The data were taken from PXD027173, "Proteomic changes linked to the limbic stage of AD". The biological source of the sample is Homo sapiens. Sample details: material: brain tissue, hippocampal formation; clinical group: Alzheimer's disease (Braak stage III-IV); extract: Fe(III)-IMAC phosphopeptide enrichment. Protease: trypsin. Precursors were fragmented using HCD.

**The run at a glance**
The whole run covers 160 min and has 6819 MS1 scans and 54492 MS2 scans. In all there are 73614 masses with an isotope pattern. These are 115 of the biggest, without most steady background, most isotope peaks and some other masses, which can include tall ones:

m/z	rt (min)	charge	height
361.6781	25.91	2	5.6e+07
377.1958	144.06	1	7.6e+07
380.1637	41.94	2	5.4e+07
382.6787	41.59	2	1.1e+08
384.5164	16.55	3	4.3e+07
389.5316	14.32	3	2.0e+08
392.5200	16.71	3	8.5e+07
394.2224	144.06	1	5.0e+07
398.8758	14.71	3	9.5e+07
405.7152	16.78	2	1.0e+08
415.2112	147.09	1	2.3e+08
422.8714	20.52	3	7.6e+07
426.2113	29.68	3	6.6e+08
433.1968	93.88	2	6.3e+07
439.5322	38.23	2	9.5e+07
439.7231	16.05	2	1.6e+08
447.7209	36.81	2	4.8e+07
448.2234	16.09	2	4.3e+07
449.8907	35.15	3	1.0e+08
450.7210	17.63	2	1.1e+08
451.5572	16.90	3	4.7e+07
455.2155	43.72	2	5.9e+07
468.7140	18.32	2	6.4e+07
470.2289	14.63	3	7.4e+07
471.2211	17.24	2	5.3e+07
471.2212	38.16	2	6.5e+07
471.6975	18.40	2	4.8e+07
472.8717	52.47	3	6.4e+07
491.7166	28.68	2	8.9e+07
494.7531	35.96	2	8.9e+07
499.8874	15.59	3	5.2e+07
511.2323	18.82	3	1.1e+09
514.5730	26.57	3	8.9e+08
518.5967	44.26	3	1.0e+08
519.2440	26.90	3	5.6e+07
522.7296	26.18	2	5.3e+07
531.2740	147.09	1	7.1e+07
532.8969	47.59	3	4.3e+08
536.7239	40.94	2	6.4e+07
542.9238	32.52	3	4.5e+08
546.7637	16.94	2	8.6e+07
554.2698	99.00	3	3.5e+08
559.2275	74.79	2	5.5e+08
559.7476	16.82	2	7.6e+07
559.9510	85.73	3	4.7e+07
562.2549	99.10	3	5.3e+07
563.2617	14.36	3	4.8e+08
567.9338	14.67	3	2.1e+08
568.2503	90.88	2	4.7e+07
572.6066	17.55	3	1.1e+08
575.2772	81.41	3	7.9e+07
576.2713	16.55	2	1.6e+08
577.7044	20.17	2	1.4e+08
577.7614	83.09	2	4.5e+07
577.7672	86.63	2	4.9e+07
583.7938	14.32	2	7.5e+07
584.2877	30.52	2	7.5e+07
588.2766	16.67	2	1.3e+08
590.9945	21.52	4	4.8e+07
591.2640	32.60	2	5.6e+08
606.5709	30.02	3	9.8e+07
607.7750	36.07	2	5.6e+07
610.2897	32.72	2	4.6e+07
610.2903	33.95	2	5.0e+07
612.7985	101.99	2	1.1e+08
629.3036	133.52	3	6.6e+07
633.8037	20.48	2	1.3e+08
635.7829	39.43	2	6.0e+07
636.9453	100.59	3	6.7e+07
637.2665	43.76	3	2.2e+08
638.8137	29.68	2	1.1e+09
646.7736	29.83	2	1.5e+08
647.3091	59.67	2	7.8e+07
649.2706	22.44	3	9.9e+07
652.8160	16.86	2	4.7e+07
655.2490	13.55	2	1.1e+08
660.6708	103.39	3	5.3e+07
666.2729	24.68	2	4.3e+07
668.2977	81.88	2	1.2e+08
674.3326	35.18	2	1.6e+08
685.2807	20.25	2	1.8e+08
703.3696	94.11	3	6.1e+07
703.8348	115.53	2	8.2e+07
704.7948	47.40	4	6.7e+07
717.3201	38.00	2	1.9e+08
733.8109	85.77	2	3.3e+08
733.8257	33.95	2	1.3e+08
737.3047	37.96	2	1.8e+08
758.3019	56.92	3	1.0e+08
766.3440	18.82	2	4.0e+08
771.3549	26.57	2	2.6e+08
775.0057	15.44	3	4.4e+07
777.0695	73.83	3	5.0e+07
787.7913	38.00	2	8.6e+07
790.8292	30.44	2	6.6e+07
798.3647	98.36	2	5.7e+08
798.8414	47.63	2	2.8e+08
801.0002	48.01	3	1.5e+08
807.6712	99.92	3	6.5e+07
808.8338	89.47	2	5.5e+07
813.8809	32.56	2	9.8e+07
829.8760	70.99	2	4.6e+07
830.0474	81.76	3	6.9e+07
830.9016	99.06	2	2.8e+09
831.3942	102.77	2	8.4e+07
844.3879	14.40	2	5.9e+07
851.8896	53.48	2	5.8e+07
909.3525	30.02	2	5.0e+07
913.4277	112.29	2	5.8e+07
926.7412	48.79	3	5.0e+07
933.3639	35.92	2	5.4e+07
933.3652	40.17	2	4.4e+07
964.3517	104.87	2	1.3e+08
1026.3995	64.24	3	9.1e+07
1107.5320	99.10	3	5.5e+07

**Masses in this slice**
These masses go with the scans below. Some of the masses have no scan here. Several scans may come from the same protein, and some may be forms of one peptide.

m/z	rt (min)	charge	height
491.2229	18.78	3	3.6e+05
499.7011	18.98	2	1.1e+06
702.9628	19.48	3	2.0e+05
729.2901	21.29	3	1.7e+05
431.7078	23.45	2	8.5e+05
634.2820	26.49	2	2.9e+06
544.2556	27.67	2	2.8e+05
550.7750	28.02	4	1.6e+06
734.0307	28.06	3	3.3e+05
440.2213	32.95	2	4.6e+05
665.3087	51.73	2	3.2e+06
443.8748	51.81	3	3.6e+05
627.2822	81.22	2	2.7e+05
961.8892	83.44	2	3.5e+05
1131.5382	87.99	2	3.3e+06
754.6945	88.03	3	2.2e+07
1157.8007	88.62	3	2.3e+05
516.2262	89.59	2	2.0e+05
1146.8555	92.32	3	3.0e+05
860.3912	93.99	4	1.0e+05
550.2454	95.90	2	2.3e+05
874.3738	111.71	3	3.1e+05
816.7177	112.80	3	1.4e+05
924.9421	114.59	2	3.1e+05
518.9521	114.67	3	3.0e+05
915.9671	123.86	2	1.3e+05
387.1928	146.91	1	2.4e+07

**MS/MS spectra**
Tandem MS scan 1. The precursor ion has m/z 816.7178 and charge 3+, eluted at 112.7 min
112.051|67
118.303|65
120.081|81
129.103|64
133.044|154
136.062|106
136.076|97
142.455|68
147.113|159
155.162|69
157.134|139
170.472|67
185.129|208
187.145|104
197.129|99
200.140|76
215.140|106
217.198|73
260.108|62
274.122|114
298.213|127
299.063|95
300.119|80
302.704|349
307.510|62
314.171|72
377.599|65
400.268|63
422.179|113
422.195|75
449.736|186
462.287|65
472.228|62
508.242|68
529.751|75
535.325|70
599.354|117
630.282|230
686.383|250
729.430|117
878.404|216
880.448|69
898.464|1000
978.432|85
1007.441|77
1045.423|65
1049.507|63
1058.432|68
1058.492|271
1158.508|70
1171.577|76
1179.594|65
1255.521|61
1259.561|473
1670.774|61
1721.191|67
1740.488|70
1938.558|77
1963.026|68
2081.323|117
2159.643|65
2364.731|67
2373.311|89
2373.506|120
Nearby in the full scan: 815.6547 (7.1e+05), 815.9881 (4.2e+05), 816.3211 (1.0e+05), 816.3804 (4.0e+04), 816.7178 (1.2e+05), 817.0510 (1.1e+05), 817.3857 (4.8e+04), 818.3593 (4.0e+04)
Plausible peptides:
#1 LPT[+79.9663]PQEETSLTLC[+57.0215]PDSPQNLK, likely, 65%
#2 LPTPQEET[+79.9663]SLTLC[+57.0215]PDSPQNLK, long shot, 15%
#3 LPTPQEETS[+79.9663]LTLC[+57.0215]PDSPQNLK, long shot, 10%
Assignments for the first candidate: {"y1-H2O": 129.10, "Imm-C(cam)": 133.04, "y1": 147.11, "int PDS": 300.12, "y8(2+)": 449.74, "y9(2+)": 529.75, "y5": 599.35, "y6": 686.38, "y8-H2O": 880.45, "y8": 898.46, "b9-H2O": 1045.42, "y9": 1058.49, "b10-H2O": 1158.51, "y10": 1171.58, "b11-H3PO4": 1179.59, "b11-H2O": 1259.56}

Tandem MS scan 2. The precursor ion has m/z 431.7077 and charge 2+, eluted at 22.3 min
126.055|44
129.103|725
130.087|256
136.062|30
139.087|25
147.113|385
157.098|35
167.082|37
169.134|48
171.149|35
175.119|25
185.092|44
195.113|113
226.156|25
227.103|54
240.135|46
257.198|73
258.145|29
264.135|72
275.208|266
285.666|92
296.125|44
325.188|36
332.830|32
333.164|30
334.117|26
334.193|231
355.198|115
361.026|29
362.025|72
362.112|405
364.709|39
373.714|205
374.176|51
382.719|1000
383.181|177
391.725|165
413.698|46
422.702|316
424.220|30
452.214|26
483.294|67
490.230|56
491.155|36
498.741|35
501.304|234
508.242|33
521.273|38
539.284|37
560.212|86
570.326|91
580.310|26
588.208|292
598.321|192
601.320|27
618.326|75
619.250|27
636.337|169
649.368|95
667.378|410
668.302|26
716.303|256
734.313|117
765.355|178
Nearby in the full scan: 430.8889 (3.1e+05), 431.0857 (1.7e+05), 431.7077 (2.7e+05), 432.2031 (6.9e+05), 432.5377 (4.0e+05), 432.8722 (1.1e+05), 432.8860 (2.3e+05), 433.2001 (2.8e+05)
Plausible peptides:
#1 PS[+79.9663]PEKPK, likely, 75%
Assignments: {"y1-H2O": 129.10, "y1-NH3": 130.09, "y1": 147.11, "b2-H3PO4": 167.08, "y2-H2O": 226.16, "int PE": 227.10, "int EK-H2O": 240.14, "int EK": 258.15, "b3-H3PO4": 264.14, "a3": 334.12, "y6-H3PO4(2+)": 334.19, "int PEK": 355.20, "b3": 362.11, "y6-H2O(2+)": 374.18, "precursor-H3PO4(2+)": 382.72, "y6(2+)": 383.18, "precursor-H2O(2+)": 422.70, "y4-H2O": 483.29, "b4": 491.16, "y4": 501.30, "b5-H3PO4": 521.27, "b6-H3PO4": 618.33, "b5": 619.25, "y6-H3PO4": 667.38, "b6": 716.30, "y6": 765.36}

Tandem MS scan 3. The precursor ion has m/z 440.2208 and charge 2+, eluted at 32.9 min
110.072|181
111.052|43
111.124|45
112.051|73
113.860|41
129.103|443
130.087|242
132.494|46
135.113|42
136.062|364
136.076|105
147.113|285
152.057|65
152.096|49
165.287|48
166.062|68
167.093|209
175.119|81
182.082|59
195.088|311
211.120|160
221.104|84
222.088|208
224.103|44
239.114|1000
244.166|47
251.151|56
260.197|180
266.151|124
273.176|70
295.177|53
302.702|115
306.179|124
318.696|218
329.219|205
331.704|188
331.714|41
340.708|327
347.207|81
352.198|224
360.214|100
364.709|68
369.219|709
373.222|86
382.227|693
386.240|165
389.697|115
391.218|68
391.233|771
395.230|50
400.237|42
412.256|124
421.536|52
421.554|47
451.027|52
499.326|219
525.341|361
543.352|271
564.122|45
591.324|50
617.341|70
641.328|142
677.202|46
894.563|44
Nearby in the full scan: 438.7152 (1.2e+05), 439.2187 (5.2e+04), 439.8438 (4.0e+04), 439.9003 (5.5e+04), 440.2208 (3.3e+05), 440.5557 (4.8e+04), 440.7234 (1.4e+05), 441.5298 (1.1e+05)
Plausible peptides:
#1 THLTS[+79.9663]LK, very likely, 90%
#2 THLT[+79.9663]SLK, long shot, 10%
Assignments for the first candidate: {"Imm-H": 110.07, "y1-H2O": 129.10, "y1-NH3": 130.09, "y1": 147.11, "a2": 211.12, "b2-H2O": 221.10, "b2": 239.11, "y2": 260.20, "y3-H3PO4": 329.22, "y6-H3PO4(2+)": 340.71, "b3": 352.20, "y6(2+)": 389.70, "precursor-H3PO4(2+)": 391.23, "y5-H3PO4": 543.35, "y5": 641.33}

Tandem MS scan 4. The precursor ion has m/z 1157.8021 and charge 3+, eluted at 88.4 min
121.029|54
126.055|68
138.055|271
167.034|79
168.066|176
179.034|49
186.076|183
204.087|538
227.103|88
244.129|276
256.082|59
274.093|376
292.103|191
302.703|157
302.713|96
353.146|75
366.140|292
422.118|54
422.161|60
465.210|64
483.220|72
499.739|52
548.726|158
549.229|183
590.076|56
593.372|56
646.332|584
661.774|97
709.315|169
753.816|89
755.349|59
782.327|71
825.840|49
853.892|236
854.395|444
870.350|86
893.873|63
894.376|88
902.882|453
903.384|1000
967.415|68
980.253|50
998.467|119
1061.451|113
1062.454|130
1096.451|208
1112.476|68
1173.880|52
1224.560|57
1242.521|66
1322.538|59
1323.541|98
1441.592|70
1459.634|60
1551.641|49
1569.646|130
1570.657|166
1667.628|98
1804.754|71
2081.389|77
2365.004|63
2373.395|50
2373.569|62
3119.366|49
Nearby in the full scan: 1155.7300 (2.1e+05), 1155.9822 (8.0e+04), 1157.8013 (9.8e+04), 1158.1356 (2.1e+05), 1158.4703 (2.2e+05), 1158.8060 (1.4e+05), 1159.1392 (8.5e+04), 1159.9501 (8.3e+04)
Plausible peptides:
#1 LEEGVAS[+79.9663]DEEAEEAQPGSGPSPEPEGS[+79.9663]PPAHPQ, very likely, 90%
Assignments: {"y2-NH3": 227.10, "y2": 244.13, "int PGSGPS": 483.22, "y10-H3PO4(2+)": 499.74, "y10(2+)": 548.73, "y10(2+) 13C": 549.23, "y6": 646.33, "y12(2+)": 661.77, "y14(2+)": 753.82, "y15(2+)": 782.33, "y16(2+)": 825.84, "y18-H3PO4(2+)": 853.89, "y18-H3PO4(2+) 13C": 854.40, "y8": 870.35, "y18-H2O(2+)": 893.87, "y18-H2O(2+) 13C": 894.38, "y18(2+)": 902.88, "y10-H3PO4": 998.47, "y10": 1096.45, "b11-H3PO4": 1112.48, "y12-H3PO4": 1224.56, "y12": 1322.54, "b14-H3PO4": 1441.59, "b15-H3PO4": 1569.65, "b15-H3PO4 13C": 1570.66, "b15": 1667.63, "y18": 1804.75}

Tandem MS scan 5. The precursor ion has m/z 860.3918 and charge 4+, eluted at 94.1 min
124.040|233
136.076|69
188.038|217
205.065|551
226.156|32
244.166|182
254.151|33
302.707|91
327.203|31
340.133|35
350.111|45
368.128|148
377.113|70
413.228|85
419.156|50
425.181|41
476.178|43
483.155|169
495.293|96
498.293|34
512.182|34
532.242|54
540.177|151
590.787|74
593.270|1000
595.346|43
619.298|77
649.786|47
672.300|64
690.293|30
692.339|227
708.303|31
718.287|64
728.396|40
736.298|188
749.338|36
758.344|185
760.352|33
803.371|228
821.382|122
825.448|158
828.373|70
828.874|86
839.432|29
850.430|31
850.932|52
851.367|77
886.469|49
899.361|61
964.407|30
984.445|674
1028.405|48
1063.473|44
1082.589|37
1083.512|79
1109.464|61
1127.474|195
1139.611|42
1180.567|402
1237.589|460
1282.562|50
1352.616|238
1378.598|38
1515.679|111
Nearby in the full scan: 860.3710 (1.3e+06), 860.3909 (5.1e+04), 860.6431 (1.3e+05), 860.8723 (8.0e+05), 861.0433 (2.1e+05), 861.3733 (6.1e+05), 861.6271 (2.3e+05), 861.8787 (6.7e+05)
Plausible peptides:
#1 VGIVEPS[+79.9663]SATSGDSDDAAPSGSGTLSSTPPSASPAAK, long shot, 15%
#2 VGIVEPSS[+79.9663]ATSGDSDDAAPSGSGTLSSTPPSASPAAK, long shot, 10%
#3 VGIVEPSSATS[+79.9663]GDSDDAAPSGSGTLSSTPPSASPAAK, long shot, 10%
#4 VGIVEPSSATSGDS[+79.9663]DDAAPSGSGTLSSTPPSASPAAK, long shot, 10%
Assignments for the first candidate: {"y9(2+)": 413.23, "b5": 498.29, "b6": 595.35, "y8": 728.40, "y9": 825.45, "y19(2+)": 850.43, "y19(2+) 13C": 850.93}

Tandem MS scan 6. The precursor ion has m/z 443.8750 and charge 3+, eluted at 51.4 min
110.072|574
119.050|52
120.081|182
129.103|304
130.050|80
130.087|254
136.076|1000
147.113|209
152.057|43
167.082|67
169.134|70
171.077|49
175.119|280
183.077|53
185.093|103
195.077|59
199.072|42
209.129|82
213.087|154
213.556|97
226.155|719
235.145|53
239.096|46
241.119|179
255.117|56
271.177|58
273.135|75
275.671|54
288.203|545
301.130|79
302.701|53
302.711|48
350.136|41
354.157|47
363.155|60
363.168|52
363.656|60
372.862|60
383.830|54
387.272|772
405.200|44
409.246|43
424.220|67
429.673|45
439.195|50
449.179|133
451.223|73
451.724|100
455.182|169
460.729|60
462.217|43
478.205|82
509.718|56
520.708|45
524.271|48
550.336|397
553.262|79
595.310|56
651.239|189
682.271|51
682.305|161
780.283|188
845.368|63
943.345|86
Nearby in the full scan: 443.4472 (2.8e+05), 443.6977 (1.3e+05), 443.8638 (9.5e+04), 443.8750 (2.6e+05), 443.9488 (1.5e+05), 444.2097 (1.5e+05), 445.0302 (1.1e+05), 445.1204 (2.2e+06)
Plausible peptides:
#1 KPS[+79.9663]EEEYVIR, near certain, 99%
Assignments: {"Imm-Y": 136.08, "y1": 175.12, "b2-NH3": 209.13, "b2": 226.16, "y2-NH3": 271.18, "y4(2+)": 275.67, "y2": 288.20, "y3": 387.27, "b4-H3PO4": 424.22, "y4": 550.34, "b5-H3PO4": 553.26, "b5": 651.24, "b6-H3PO4": 682.31, "b6": 780.28, "b7-H3PO4": 845.37, "b7": 943.35}

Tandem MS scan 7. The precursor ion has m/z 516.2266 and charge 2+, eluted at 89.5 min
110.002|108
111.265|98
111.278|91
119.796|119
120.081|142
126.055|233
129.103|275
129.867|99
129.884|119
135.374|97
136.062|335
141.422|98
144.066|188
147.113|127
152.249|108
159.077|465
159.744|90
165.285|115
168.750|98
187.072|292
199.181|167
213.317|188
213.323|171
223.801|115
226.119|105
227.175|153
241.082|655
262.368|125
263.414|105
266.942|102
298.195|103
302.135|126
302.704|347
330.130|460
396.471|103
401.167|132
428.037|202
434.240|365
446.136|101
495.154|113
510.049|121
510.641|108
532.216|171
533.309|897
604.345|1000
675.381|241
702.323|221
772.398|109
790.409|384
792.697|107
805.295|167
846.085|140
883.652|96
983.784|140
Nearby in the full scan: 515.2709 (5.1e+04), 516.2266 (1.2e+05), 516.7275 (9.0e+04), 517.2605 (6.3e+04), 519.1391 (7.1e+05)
Plausible peptides:
#1 [+42.0106]-TDAAVS[+79.9663]FAK, near certain, 99%
Assignments: {"Imm-F": 120.08, "y1-H2O": 129.10, "b1": 144.07, "y1": 147.11, "int DA-CO": 159.08, "int DA": 187.07, "b2-H2O": 241.08, "a3": 302.14, "b3": 330.13, "b4": 401.17, "y4-H3PO4": 434.24, "y4": 532.22, "y5-H3PO4": 533.31, "y6-H3PO4": 604.35, "y7-H3PO4": 675.38, "y6": 702.32, "y8-H3PO4": 790.41}

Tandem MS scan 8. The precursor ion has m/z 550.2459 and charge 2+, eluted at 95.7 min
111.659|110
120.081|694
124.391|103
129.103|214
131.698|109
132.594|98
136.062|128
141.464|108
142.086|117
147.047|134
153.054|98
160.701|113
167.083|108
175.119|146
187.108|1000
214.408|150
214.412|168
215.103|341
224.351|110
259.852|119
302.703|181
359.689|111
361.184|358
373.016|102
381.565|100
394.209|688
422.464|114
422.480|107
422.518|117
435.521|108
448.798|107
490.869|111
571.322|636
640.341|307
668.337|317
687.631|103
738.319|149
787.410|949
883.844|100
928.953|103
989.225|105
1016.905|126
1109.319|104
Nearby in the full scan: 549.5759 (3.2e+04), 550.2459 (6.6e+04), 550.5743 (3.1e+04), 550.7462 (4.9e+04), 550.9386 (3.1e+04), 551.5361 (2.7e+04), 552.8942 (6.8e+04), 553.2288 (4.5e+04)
Plausible peptides:
#1 DVFS[+79.9663]PIGER, near certain, 99%
Assignments: {"Imm-F": 120.08, "y1": 175.12, "a2": 187.11, "b2": 215.10, "y3": 361.18, "y7-H3PO4(2+)": 394.21, "y5": 571.32, "y6-H3PO4": 640.34, "y6": 738.32, "y7-H3PO4": 787.41}

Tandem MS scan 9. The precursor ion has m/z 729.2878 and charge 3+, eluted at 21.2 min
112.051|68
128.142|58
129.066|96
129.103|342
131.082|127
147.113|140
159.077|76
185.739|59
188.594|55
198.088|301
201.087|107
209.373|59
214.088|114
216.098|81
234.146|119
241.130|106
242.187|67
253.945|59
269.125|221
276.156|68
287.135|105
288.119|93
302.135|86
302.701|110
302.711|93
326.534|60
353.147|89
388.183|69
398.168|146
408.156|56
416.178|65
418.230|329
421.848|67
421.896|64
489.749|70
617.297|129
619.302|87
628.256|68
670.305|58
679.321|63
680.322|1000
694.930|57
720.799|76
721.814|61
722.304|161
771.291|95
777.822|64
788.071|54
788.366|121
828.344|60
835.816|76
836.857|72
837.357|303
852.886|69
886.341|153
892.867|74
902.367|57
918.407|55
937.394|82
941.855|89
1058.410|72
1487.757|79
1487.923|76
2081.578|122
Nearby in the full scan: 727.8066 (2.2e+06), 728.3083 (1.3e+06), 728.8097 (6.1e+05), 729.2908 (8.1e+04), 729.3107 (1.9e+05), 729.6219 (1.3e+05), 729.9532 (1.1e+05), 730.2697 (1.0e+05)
Plausible peptides:
#1 AGSAETESATKAS[+79.9663]T[+79.9663]DNSPSSK, long shot, 20%
#2 AGSAETES[+79.9663]ATKAS[+79.9663]TDNSPSSK, long shot, 20%
#3 AGSAETESAT[+79.9663]KAS[+79.9663]TDNSPSSK, long shot, 15%
#4 AGSAETESATKAS[+79.9663]TDNS[+79.9663]PSSK, long shot, 10%
Assignments for the first candidate: {"b2": 129.07, "y1-H2O": 129.10, "y1": 147.11, "b3-H2O": 198.09, "b3": 216.10, "y2": 234.15, "b4-H2O": 269.13, "b4": 287.14, "int SAE": 288.12, "int AET": 302.14, "a5": 388.18, "b5-H2O": 398.17, "b5": 416.18, "y4": 418.23, "y6": 619.30, "b7-H2O": 628.26, "y14-H3PO4(2+)": 721.81, "y16-H3PO4(2+)": 836.86, "y17-NH3(2+)": 941.86}

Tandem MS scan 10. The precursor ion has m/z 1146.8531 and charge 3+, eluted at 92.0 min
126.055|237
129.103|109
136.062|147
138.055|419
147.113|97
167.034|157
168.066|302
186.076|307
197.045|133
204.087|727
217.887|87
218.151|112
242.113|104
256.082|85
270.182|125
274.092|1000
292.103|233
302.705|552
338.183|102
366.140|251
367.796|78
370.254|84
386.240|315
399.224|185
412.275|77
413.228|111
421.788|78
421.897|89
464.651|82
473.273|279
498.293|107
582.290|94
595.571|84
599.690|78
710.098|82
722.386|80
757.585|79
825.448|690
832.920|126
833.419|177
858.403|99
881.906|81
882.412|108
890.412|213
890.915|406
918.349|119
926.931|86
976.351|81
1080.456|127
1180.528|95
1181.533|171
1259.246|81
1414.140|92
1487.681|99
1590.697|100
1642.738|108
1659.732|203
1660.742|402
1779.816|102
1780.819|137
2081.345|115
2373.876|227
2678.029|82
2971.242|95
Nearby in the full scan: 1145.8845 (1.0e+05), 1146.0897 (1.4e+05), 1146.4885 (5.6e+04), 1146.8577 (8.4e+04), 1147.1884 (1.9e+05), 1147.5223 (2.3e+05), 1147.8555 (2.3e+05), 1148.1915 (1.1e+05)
Plausible peptides:
#1 VGIVEPSSATSGDSDDAAPSGSGTLS[+79.9663]STPPSASPAAK, toss-up, 50%
#2 VGIVEPSSATSGDSDDAAPSGSGTLSS[+79.9663]TPPSASPAAK, long shot, 20%
#3 VGIVEPSSATSGDSDDAAPSGSGTLSST[+79.9663]PPSASPAAK, long shot, 15%
Assignments for the first candidate: {"a2": 129.10, "y1": 147.11, "y2": 218.15, "int PSG": 242.11, "b3": 270.18, "y4": 386.24, "int GIVE": 399.22, "y9(2+)": 413.23, "y5": 473.27, "b5": 498.29, "y9": 825.45, "y19-NH3(2+)": 881.91, "y19-NH3(2+) 13C": 882.41, "y19(2+)": 890.41, "y19(2+) 13C": 890.92, "y12": 1180.53, "b18": 1659.73, "b18 13C": 1660.74, "y19": 1779.82, "y19 13C": 1780.82}

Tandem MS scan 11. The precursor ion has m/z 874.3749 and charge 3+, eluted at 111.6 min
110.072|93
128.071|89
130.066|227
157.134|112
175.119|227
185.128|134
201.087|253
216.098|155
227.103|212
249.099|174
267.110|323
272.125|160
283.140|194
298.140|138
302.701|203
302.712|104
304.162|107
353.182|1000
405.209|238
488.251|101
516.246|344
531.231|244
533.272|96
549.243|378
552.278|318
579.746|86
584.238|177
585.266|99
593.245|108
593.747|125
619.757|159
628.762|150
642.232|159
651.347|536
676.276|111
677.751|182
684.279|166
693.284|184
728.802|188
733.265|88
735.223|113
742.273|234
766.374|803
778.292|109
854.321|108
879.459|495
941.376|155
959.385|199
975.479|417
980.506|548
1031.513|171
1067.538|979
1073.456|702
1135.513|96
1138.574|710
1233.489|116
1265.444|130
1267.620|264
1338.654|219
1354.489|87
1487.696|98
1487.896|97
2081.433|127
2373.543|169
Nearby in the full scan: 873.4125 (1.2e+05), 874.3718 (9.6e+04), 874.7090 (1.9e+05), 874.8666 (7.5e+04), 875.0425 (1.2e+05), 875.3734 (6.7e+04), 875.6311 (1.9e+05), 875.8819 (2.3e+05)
Plausible peptides:
#1 EHPGQPEDS[+79.9663]PEAEASTLDVFTER, near certain, 99%
Assignments: {"Imm-H": 110.07, "y1": 175.12, "int EA": 201.09, "int PE": 227.10, "b2-H2O": 249.10, "b2": 267.11, "int AEA": 272.13, "int PGQ": 283.14, "int PEA": 298.14, "y2": 304.16, "y3": 405.21, "b5-H2O": 531.23, "b5": 549.24, "y4": 552.28, "b11-H3PO4(2+)": 593.25, "b11-H3PO4(2+) 13C": 593.75, "b12-H3PO4(2+)": 628.76, "b11(2+)": 642.23, "y5": 651.35, "b12(2+)": 677.75, "b13-H3PO4(2+)": 693.28, "b14-H3PO4(2+)": 728.80, "b13-H2O(2+)": 733.27, "int PEDS[+79.9663]PE": 735.22, "b13(2+)": 742.27, "y6": 766.37, "y7": 879.46, "b9-H3PO4": 959.39, "y8": 980.51, "y9": 1067.54, "y10": 1138.57, "b11-H2O": 1265.44, "y11": 1267.62, "y12": 1338.65, "b12": 1354.49}

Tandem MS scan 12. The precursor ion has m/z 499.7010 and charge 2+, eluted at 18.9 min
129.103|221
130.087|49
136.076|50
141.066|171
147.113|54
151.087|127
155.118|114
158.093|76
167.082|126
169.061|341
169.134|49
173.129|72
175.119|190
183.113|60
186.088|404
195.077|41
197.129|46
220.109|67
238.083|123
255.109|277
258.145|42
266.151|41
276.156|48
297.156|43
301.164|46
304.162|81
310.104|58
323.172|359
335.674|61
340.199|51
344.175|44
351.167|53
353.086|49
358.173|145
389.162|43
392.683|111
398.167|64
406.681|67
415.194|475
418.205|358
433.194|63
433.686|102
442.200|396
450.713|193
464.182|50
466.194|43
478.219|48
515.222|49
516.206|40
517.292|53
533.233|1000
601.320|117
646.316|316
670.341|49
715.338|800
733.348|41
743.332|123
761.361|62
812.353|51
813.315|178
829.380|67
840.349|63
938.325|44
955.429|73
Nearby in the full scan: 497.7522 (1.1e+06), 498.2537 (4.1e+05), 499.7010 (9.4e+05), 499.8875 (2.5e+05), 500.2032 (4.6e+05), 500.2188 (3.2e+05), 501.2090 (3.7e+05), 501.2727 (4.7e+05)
Plausible peptides:
#1 ANS[+79.9663]LDNER, near certain, 99%
Assignments: {"a2": 158.09, "b2-NH3": 169.06, "y1": 175.12, "b2": 186.09, "b3-H3PO4": 255.11, "y2": 304.16, "b3": 353.09, "y6-H3PO4(2+)": 358.17, "y7-H3PO4(2+)": 415.19, "y3": 418.21, "precursor-H3PO4(2+)": 450.71, "y7(2+)": 464.18, "y4-H2O": 515.22, "y4-NH3": 516.21, "y4": 533.23, "y5": 646.32, "y6-H3PO4": 715.34, "y6": 813.32, "y7-H3PO4": 829.38}

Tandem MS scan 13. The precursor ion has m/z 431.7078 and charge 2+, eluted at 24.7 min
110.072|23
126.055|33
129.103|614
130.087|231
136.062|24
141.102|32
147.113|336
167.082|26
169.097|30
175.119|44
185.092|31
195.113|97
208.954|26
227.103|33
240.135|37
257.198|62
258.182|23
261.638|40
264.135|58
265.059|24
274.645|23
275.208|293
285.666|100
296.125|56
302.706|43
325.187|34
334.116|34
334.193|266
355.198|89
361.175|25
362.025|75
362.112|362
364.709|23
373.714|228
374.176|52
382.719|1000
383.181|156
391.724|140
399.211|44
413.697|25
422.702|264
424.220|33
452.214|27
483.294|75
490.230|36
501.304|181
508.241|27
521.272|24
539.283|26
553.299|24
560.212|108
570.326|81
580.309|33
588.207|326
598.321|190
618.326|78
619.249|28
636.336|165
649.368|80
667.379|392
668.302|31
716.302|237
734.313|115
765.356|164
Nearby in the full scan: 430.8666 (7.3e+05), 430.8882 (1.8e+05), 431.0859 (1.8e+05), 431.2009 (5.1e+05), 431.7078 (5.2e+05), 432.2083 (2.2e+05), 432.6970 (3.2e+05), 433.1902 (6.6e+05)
Plausible peptides:
#1 PS[+79.9663]PEKPK, toss-up, 40%
Assignments: {"y1-H2O": 129.10, "y1-NH3": 130.09, "y1": 147.11, "b2-H3PO4": 167.08, "int PE": 227.10, "b3-H3PO4": 264.14, "b2": 265.06, "a3": 334.12, "y6-H3PO4(2+)": 334.19, "int PEK": 355.20, "b3": 362.11, "y6-H2O(2+)": 374.18, "precursor-H3PO4(2+)": 382.72, "y6(2+)": 383.18, "precursor-H2O(2+)": 422.70, "y4-H2O": 483.29, "y4": 501.30, "b5-H3PO4": 521.27, "b6-H3PO4": 618.33, "b5": 619.25, "y6-H3PO4": 667.38, "b6": 716.30, "y6": 765.36}

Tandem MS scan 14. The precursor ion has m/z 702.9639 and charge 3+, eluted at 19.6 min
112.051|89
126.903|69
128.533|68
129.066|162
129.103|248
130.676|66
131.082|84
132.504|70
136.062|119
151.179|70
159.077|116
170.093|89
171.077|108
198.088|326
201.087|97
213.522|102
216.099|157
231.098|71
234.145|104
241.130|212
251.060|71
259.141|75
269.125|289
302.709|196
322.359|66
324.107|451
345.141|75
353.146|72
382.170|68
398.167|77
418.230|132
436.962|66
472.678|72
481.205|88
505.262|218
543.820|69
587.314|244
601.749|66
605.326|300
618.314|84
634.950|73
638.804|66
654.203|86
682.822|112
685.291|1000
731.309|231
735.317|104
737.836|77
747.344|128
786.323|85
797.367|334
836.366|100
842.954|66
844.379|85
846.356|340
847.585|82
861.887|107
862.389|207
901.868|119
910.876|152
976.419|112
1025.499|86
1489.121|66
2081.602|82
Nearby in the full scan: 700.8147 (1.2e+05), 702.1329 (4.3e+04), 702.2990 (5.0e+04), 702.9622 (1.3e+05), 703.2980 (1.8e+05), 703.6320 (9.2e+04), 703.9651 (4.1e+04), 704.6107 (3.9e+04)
Plausible peptides:
#1 AGSAET[+79.9663]ESATKASTDN[+0.9840]SPSSK, very likely, 90%
Assignments: {"b2": 129.07, "y1-H2O": 129.10, "b3-H2O": 198.09, "b3": 216.10, "y2": 234.15, "b4-H2O": 269.13, "int GSAE": 345.14, "b5-H2O": 398.17, "y4": 418.23, "y5": 505.26, "y13-H2O(2+)": 638.80, "y7": 735.32, "b9-H3PO4": 786.32, "y16-H3PO4(2+)": 797.37, "y8": 836.37, "y16(2+)": 846.36, "y17-H3PO4(2+)": 861.89, "y17-H3PO4(2+) 13C": 862.39, "y17-H2O(2+)": 901.87, "y17(2+)": 910.88, "y10-H2O": 976.42}

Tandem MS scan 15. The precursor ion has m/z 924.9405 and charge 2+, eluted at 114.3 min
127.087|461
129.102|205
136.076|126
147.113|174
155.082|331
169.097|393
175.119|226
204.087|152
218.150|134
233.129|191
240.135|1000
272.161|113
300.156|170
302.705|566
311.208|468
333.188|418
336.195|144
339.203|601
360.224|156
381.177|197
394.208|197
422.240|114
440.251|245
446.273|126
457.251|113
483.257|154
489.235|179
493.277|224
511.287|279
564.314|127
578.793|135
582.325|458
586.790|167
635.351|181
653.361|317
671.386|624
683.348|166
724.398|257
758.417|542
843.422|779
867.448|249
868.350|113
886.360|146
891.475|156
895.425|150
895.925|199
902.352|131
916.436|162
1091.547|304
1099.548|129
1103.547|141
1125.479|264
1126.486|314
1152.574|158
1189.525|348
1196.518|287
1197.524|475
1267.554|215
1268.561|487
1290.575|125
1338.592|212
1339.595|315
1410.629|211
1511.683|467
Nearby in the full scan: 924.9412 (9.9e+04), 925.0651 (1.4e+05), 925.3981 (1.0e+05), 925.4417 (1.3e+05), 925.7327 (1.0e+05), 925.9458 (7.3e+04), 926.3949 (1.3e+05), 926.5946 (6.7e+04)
Plausible peptides:
#1 PAAVTAAAATT[+79.9663]PAAEDAAAK, likely, 80%
#2 PAAVTAAAAT[+79.9663]TPAAEDAAAK, long shot, 20%
Assignments for the first candidate: {"y1-H2O": 129.10, "y1": 147.11, "b2": 169.10, "y2": 218.15, "b3": 240.14, "y3-NH3": 272.16, "a4": 311.21, "b4": 339.20, "y4": 360.22, "b5-H2O": 422.24, "b5": 440.25, "b6-H2O": 493.28, "b6": 511.29, "b7-H2O": 564.31, "b7": 582.33, "b8-H2O": 635.35, "b8": 653.36, "b9": 724.40, "y9": 843.42, "precursor-NH3(2+)": 916.44, "y11": 1125.48, "y11 13C": 1126.49, "y12": 1196.52, "y13": 1267.55, "y14": 1338.59, "y14 13C": 1339.60}

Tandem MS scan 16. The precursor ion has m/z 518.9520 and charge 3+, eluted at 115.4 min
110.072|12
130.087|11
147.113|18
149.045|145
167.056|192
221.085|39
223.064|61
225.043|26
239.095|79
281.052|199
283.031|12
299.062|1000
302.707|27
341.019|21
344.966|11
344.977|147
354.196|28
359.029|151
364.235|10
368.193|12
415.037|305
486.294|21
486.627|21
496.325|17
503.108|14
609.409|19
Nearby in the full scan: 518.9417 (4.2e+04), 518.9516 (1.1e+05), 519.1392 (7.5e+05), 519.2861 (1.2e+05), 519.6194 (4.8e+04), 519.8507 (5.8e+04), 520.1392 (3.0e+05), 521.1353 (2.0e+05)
Plausible peptides:
#1 DSRPLS[+79.9663]PILHIVK, likely, 75%
#2 DS[+79.9663]RPLSPILHIVK, long shot, 15%
Assignments for the first candidate: {"Imm-H": 110.07, "y1-NH3": 130.09, "y1": 147.11, "b7-H3PO4(2+)": 368.19, "precursor-H3PO4(3+)": 486.29, "precursor-H3PO4(3+) 13C": 486.63, "y4": 496.33, "y5": 609.41}

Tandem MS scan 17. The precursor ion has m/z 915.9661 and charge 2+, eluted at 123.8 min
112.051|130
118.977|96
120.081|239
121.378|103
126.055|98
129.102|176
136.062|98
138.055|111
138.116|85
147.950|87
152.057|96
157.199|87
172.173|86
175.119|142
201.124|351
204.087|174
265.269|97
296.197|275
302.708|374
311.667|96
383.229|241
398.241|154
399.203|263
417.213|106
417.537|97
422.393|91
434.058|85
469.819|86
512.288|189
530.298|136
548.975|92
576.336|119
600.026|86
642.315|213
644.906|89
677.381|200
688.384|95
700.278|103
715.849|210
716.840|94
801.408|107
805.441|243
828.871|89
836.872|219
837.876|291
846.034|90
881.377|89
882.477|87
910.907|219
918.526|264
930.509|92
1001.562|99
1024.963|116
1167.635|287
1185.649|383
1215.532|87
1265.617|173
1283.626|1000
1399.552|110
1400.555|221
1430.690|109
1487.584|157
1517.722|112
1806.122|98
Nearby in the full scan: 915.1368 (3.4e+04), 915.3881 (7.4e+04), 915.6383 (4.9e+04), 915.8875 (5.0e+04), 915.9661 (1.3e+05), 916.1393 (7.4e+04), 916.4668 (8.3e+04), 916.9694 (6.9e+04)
Plausible peptides:
#1 VTLSFPST[+79.9663]LQTGTGTLK, very likely, 90%
#2 VTLSFPS[+79.9663]TLQTGTGTLK, long shot, 10%
Assignments for the first candidate: {"Imm-F": 120.08, "y1-H2O": 129.10, "b2": 201.12, "b3-H2O": 296.20, "b4-H2O": 383.23, "b5-H2O": 530.30, "y6": 576.34, "y12(2+)": 642.32, "y7": 677.38, "y13(2+)": 715.85, "y8": 805.44, "y9": 918.53, "y10-H3PO4": 1001.56, "y12-H3PO4": 1185.65, "y12-H2O": 1265.62, "y12": 1283.63, "y13": 1430.69, "y14": 1517.72}

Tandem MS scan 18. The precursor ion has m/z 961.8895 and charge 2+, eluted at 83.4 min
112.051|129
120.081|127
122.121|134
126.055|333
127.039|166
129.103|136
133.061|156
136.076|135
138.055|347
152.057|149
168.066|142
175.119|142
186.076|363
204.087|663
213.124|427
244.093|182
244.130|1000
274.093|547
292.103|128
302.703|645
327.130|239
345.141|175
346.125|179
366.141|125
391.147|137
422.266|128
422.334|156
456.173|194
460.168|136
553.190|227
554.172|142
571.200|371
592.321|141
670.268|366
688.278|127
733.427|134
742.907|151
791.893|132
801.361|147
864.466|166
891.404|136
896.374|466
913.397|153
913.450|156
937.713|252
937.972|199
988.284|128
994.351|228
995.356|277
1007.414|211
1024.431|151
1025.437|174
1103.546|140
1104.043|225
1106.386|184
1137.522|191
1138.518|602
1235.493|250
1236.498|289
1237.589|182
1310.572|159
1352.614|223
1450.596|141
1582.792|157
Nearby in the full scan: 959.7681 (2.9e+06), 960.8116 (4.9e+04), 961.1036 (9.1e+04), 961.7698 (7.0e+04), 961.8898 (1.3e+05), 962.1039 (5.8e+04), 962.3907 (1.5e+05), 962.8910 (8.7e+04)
Plausible peptides: no confident match

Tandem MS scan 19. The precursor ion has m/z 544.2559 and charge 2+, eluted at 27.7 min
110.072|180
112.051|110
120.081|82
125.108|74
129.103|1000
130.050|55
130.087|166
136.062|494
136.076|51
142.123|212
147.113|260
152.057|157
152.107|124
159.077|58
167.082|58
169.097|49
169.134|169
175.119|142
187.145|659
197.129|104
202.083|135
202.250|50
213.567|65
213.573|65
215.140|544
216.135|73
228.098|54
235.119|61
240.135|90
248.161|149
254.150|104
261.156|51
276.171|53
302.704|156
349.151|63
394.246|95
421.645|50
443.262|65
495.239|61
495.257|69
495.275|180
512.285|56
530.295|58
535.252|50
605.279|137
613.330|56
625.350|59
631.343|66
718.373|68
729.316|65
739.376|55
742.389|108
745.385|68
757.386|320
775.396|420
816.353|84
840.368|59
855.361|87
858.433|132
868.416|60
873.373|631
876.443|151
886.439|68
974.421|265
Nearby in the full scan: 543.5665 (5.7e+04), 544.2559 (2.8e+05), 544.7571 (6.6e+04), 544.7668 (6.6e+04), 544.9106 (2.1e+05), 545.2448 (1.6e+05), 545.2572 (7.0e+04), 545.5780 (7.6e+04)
Plausible peptides:
#1 LTGSTSS[+79.9663]LNK, very likely, 85%
#2 LTGSTS[+79.9663]SLNK, long shot, 10%
Assignments for the first candidate: {"y1-H2O": 129.10, "y1-NH3": 130.09, "y1": 147.11, "int TG": 159.08, "a2": 187.15, "b2-H2O": 197.13, "b2": 215.14, "b3-H2O": 254.15, "y2": 261.16, "y4-H3PO4": 443.26, "y5-H3PO4": 530.30, "precursor-H2O(2+)": 535.25, "y6-H3PO4": 631.34, "y7-H3PO4": 718.37, "y6": 729.32, "y8-H3PO4": 775.40, "y7": 816.35, "y8-H2O": 855.36, "y8": 873.37, "y9-H3PO4": 876.44, "y9": 974.42}

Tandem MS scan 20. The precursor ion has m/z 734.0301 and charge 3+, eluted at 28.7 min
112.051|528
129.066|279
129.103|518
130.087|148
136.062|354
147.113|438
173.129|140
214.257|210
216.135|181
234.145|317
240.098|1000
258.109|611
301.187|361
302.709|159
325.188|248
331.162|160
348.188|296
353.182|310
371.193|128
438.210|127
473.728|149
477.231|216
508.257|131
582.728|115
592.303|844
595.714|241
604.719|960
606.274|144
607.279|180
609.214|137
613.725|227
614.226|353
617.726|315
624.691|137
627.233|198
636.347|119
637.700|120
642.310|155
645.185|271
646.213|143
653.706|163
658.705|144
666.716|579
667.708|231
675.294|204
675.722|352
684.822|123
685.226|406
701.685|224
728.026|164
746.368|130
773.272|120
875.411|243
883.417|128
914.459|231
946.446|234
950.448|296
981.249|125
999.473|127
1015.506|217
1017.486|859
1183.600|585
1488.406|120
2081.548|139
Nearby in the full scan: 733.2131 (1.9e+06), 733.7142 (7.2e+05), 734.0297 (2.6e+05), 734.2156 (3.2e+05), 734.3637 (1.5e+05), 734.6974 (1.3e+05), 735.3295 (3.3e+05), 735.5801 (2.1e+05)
Plausible peptides:
#1 KGEGTTTAEAAPATGSKPDEPGK, very likely, 90%
Assignments: {"y1-H2O": 129.10, "y1-NH3": 130.09, "y1": 147.11, "y3": 301.19, "b9(2+)": 438.21, "b10(2+)": 473.73, "y10(2+)": 508.26, "y12(2+)": 592.30, "y6": 642.31, "precursor-H2O(3+)": 728.03, "b8": 746.37, "b9": 875.41, "y9": 914.46, "b10": 946.45, "b20(2+)": 950.45, "b11-H2O": 999.47, "y10": 1015.51, "b11": 1017.49, "y12": 1183.60}

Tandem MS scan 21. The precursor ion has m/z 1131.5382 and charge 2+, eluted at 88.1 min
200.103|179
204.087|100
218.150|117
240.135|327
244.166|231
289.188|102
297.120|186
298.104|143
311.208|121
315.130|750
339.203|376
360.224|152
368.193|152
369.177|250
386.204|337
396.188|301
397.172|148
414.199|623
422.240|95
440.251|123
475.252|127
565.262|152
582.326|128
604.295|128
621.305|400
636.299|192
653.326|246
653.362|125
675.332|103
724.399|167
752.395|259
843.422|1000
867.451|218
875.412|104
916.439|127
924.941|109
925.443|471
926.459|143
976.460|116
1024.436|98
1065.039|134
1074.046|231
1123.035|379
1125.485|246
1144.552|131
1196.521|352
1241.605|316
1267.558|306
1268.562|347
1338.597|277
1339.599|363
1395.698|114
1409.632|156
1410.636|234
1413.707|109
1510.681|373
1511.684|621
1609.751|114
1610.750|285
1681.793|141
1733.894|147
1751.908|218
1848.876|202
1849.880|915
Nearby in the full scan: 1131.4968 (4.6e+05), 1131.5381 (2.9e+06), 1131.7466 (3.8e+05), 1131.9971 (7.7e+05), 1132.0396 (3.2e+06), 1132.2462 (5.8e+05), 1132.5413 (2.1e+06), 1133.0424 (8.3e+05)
Plausible peptides:
#1 QADVPAAVTAAAATT[+79.9663]PAAEDAAAK, near certain, 99%
Assignments: {"b2": 200.10, "y2": 218.15, "int PAA": 240.14, "y3": 289.19, "b3-H2O": 297.12, "b3-NH3": 298.10, "b3": 315.13, "int VPAA": 339.20, "y4": 360.22, "int PAAE": 369.18, "a4": 386.20, "b4-H2O": 396.19, "b4-NH3": 397.17, "b4": 414.20, "int PAAVT": 440.25, "y5": 475.25, "b6-NH3": 565.26, "y6": 604.30, "b7-NH3": 636.30, "b7": 653.33, "y7": 675.33, "a8": 724.40, "b8": 752.40, "y9": 843.42, "y20(2+)": 924.94, "y10-H3PO4": 926.46, "y10": 1024.44, "y11": 1125.49, "y12": 1196.52, "y13": 1267.56, "y13 13C": 1268.56, "y14": 1338.60, "y14 13C": 1339.60, "y15": 1409.63, "y15 13C": 1410.64, "y16": 1510.68, "y16 13C": 1511.68, "y17": 1609.75, "y20": 1848.88}

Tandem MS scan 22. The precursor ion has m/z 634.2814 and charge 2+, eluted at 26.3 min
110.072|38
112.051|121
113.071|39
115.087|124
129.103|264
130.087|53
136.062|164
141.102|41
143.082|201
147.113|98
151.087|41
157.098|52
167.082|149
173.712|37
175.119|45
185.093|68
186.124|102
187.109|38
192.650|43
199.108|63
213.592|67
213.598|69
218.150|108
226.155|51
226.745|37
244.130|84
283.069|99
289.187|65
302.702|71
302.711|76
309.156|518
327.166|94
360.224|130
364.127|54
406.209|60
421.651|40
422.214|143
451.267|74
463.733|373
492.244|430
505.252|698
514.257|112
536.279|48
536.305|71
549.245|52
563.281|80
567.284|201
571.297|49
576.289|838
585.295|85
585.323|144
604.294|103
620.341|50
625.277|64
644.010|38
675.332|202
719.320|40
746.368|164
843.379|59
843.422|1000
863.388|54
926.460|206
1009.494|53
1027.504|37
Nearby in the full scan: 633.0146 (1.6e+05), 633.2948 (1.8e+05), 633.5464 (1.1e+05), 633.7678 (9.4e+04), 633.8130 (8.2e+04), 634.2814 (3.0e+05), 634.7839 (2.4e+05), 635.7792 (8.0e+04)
Compared with scan 21, this peptide measures about 994.51 Da lighter. The peaks in common include scan 21's y2, y3, y4, y6, y7 and y9.
Plausible peptides:
#1 AATT[+79.9663]PAAEDAAAK, near certain, 99%
Assignments: {"a2": 115.09, "y1-H2O": 129.10, "y1-NH3": 130.09, "b2": 143.08, "y1": 147.11, "y2": 218.15, "b3": 244.13, "y3": 289.19, "b4-H3PO4": 327.17, "y4": 360.22, "y9(2+)": 422.21, "y10-H3PO4(2+)": 463.73, "y11-H3PO4(2+)": 514.26, "precursor-H3PO4(2+)": 585.30, "y6": 604.29, "precursor-H2O(2+)": 625.28, "y7": 675.33, "y8": 746.37, "y9": 843.42, "y10-H3PO4": 926.46, "y11-H3PO4": 1027.50}

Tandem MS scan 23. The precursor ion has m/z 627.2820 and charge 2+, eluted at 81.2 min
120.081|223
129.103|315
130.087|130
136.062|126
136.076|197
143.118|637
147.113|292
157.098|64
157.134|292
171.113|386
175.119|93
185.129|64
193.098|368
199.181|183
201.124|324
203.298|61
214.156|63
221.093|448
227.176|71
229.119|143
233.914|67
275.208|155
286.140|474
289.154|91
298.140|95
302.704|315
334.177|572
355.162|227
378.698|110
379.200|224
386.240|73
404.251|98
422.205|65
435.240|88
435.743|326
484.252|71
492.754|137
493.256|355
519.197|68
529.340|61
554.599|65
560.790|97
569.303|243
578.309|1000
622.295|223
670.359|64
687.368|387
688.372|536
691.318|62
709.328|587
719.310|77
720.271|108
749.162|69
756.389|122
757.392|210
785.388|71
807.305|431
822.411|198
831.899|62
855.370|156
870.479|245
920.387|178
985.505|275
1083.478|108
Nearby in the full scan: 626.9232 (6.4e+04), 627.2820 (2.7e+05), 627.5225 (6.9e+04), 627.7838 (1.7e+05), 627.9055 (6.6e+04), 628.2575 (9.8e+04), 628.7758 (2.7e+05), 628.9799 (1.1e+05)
Plausible peptides:
#1 GYLISGSS[+79.9663]YAR, toss-up, 50%
#2 GYLISGS[+79.9663]SYAR, toss-up, 50%
Assignments for the first candidate: {"Imm-Y": 136.08, "y1": 175.12, "a2": 193.10, "b2": 221.09, "b3": 334.18, "y6-H3PO4": 622.30, "y7-H3PO4": 709.33, "y6": 720.27, "y7": 807.31, "y8-H3PO4": 822.41, "y8": 920.39}

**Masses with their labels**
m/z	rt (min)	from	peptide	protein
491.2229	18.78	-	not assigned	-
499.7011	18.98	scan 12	ANS[+79.9663]LDNER	PACS2
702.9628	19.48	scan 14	AGSAET[+79.9663]ESATKASTDN[+0.9840]SPSSK	GAP43
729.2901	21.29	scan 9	AGSAETESATKAS[+79.9663]T[+79.9663]DNSPSSK (only a guess)	GAP43, if the peptide is right
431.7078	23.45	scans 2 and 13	PS[+79.9663]PEKPK (uncertain)	-
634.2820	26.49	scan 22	AATT[+79.9663]PAAEDAAAK	GAP43
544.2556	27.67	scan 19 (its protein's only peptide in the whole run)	LTGSTSS[+79.9663]LNK (site uncertain)	EXOC1 (rests on one peptide)
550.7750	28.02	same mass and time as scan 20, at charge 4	KGEGTTTAEAAPATGSKPDEPGK	GAP43
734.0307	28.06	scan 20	KGEGTTTAEAAPATGSKPDEPGK	GAP43
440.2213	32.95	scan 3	THLTS[+79.9663]LK (site uncertain)	TSN
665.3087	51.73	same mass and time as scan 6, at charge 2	KPS[+79.9663]EEEYVIR	ARHGEF6
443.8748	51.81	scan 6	KPS[+79.9663]EEEYVIR	ARHGEF6
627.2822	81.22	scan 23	GYLISGSS[+79.9663]YAR (site uncertain)	CAND1
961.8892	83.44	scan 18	not assigned	-
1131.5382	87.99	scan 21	QADVPAAVTAAAATT[+79.9663]PAAEDAAAK	GAP43
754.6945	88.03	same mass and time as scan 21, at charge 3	QADVPAAVTAAAATT[+79.9663]PAAEDAAAK	GAP43
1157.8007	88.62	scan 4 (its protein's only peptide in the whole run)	LEEGVAS[+79.9663]DEEAEEAQPGSGPSPEPEGS[+79.9663]PPAHPQ	MYH14 (rests on one peptide)
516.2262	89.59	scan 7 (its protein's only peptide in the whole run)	[+42.0106]-TDAAVS[+79.9663]FAK	SLC25A5 (rests on one peptide)
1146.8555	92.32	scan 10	VGIVEPSSATSGDSDDAAPSGSGTLS[+79.9663]STPPSASPAAK (site uncertain)	PACS2
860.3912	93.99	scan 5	VGIVEPS[+79.9663]SATSGDSDDAAPSGSGTLSSTPPSASPAAK (only a guess)	PACS2, if the peptide is right
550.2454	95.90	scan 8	DVFS[+79.9663]PIGER	NPEPPS
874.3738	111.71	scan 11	EHPGQPEDS[+79.9663]PEAEASTLDVFTER	PACS2
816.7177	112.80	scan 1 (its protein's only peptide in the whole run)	LPT[+79.9663]PQEETSLTLC[+57.0215]PDSPQNLK (site uncertain)	NACAD (rests on one peptide)
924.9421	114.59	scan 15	PAAVTAAAATT[+79.9663]PAAEDAAAK (site uncertain)	GAP43
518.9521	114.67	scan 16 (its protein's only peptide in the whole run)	DSRPLS[+79.9663]PILHIVK (site uncertain)	SEC24B (rests on one peptide)
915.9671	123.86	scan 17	VTLSFPST[+79.9663]LQTGTGTLK (site uncertain)	NPEPPS (or a close relative)
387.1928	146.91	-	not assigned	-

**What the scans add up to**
- Scans 8 and 17: 2 peptides of Puromycin-sensitive aminopeptidase (NPEPPS, P55786). These scans cover residues 129-145 and 681-689 of its 919 residues. 1 of the peptides could also come from a close relative.
- Scans 10, 11 and 12: 3 peptides of Phosphofurin acidic cluster sorting protein 2 (PACS2, Q86VP3). These scans cover residues 382-404, 451-458 and 681-717 of its 889 residues. Scan 5 may belong here too.
- Scans 14, 15, 20, 21 and 22: 5 peptides of Neuromodulin (GAP43, P17677). These scans cover residues 81-103, 135-155 and 167-190 of its 238 residues. Scan 9 may belong here too.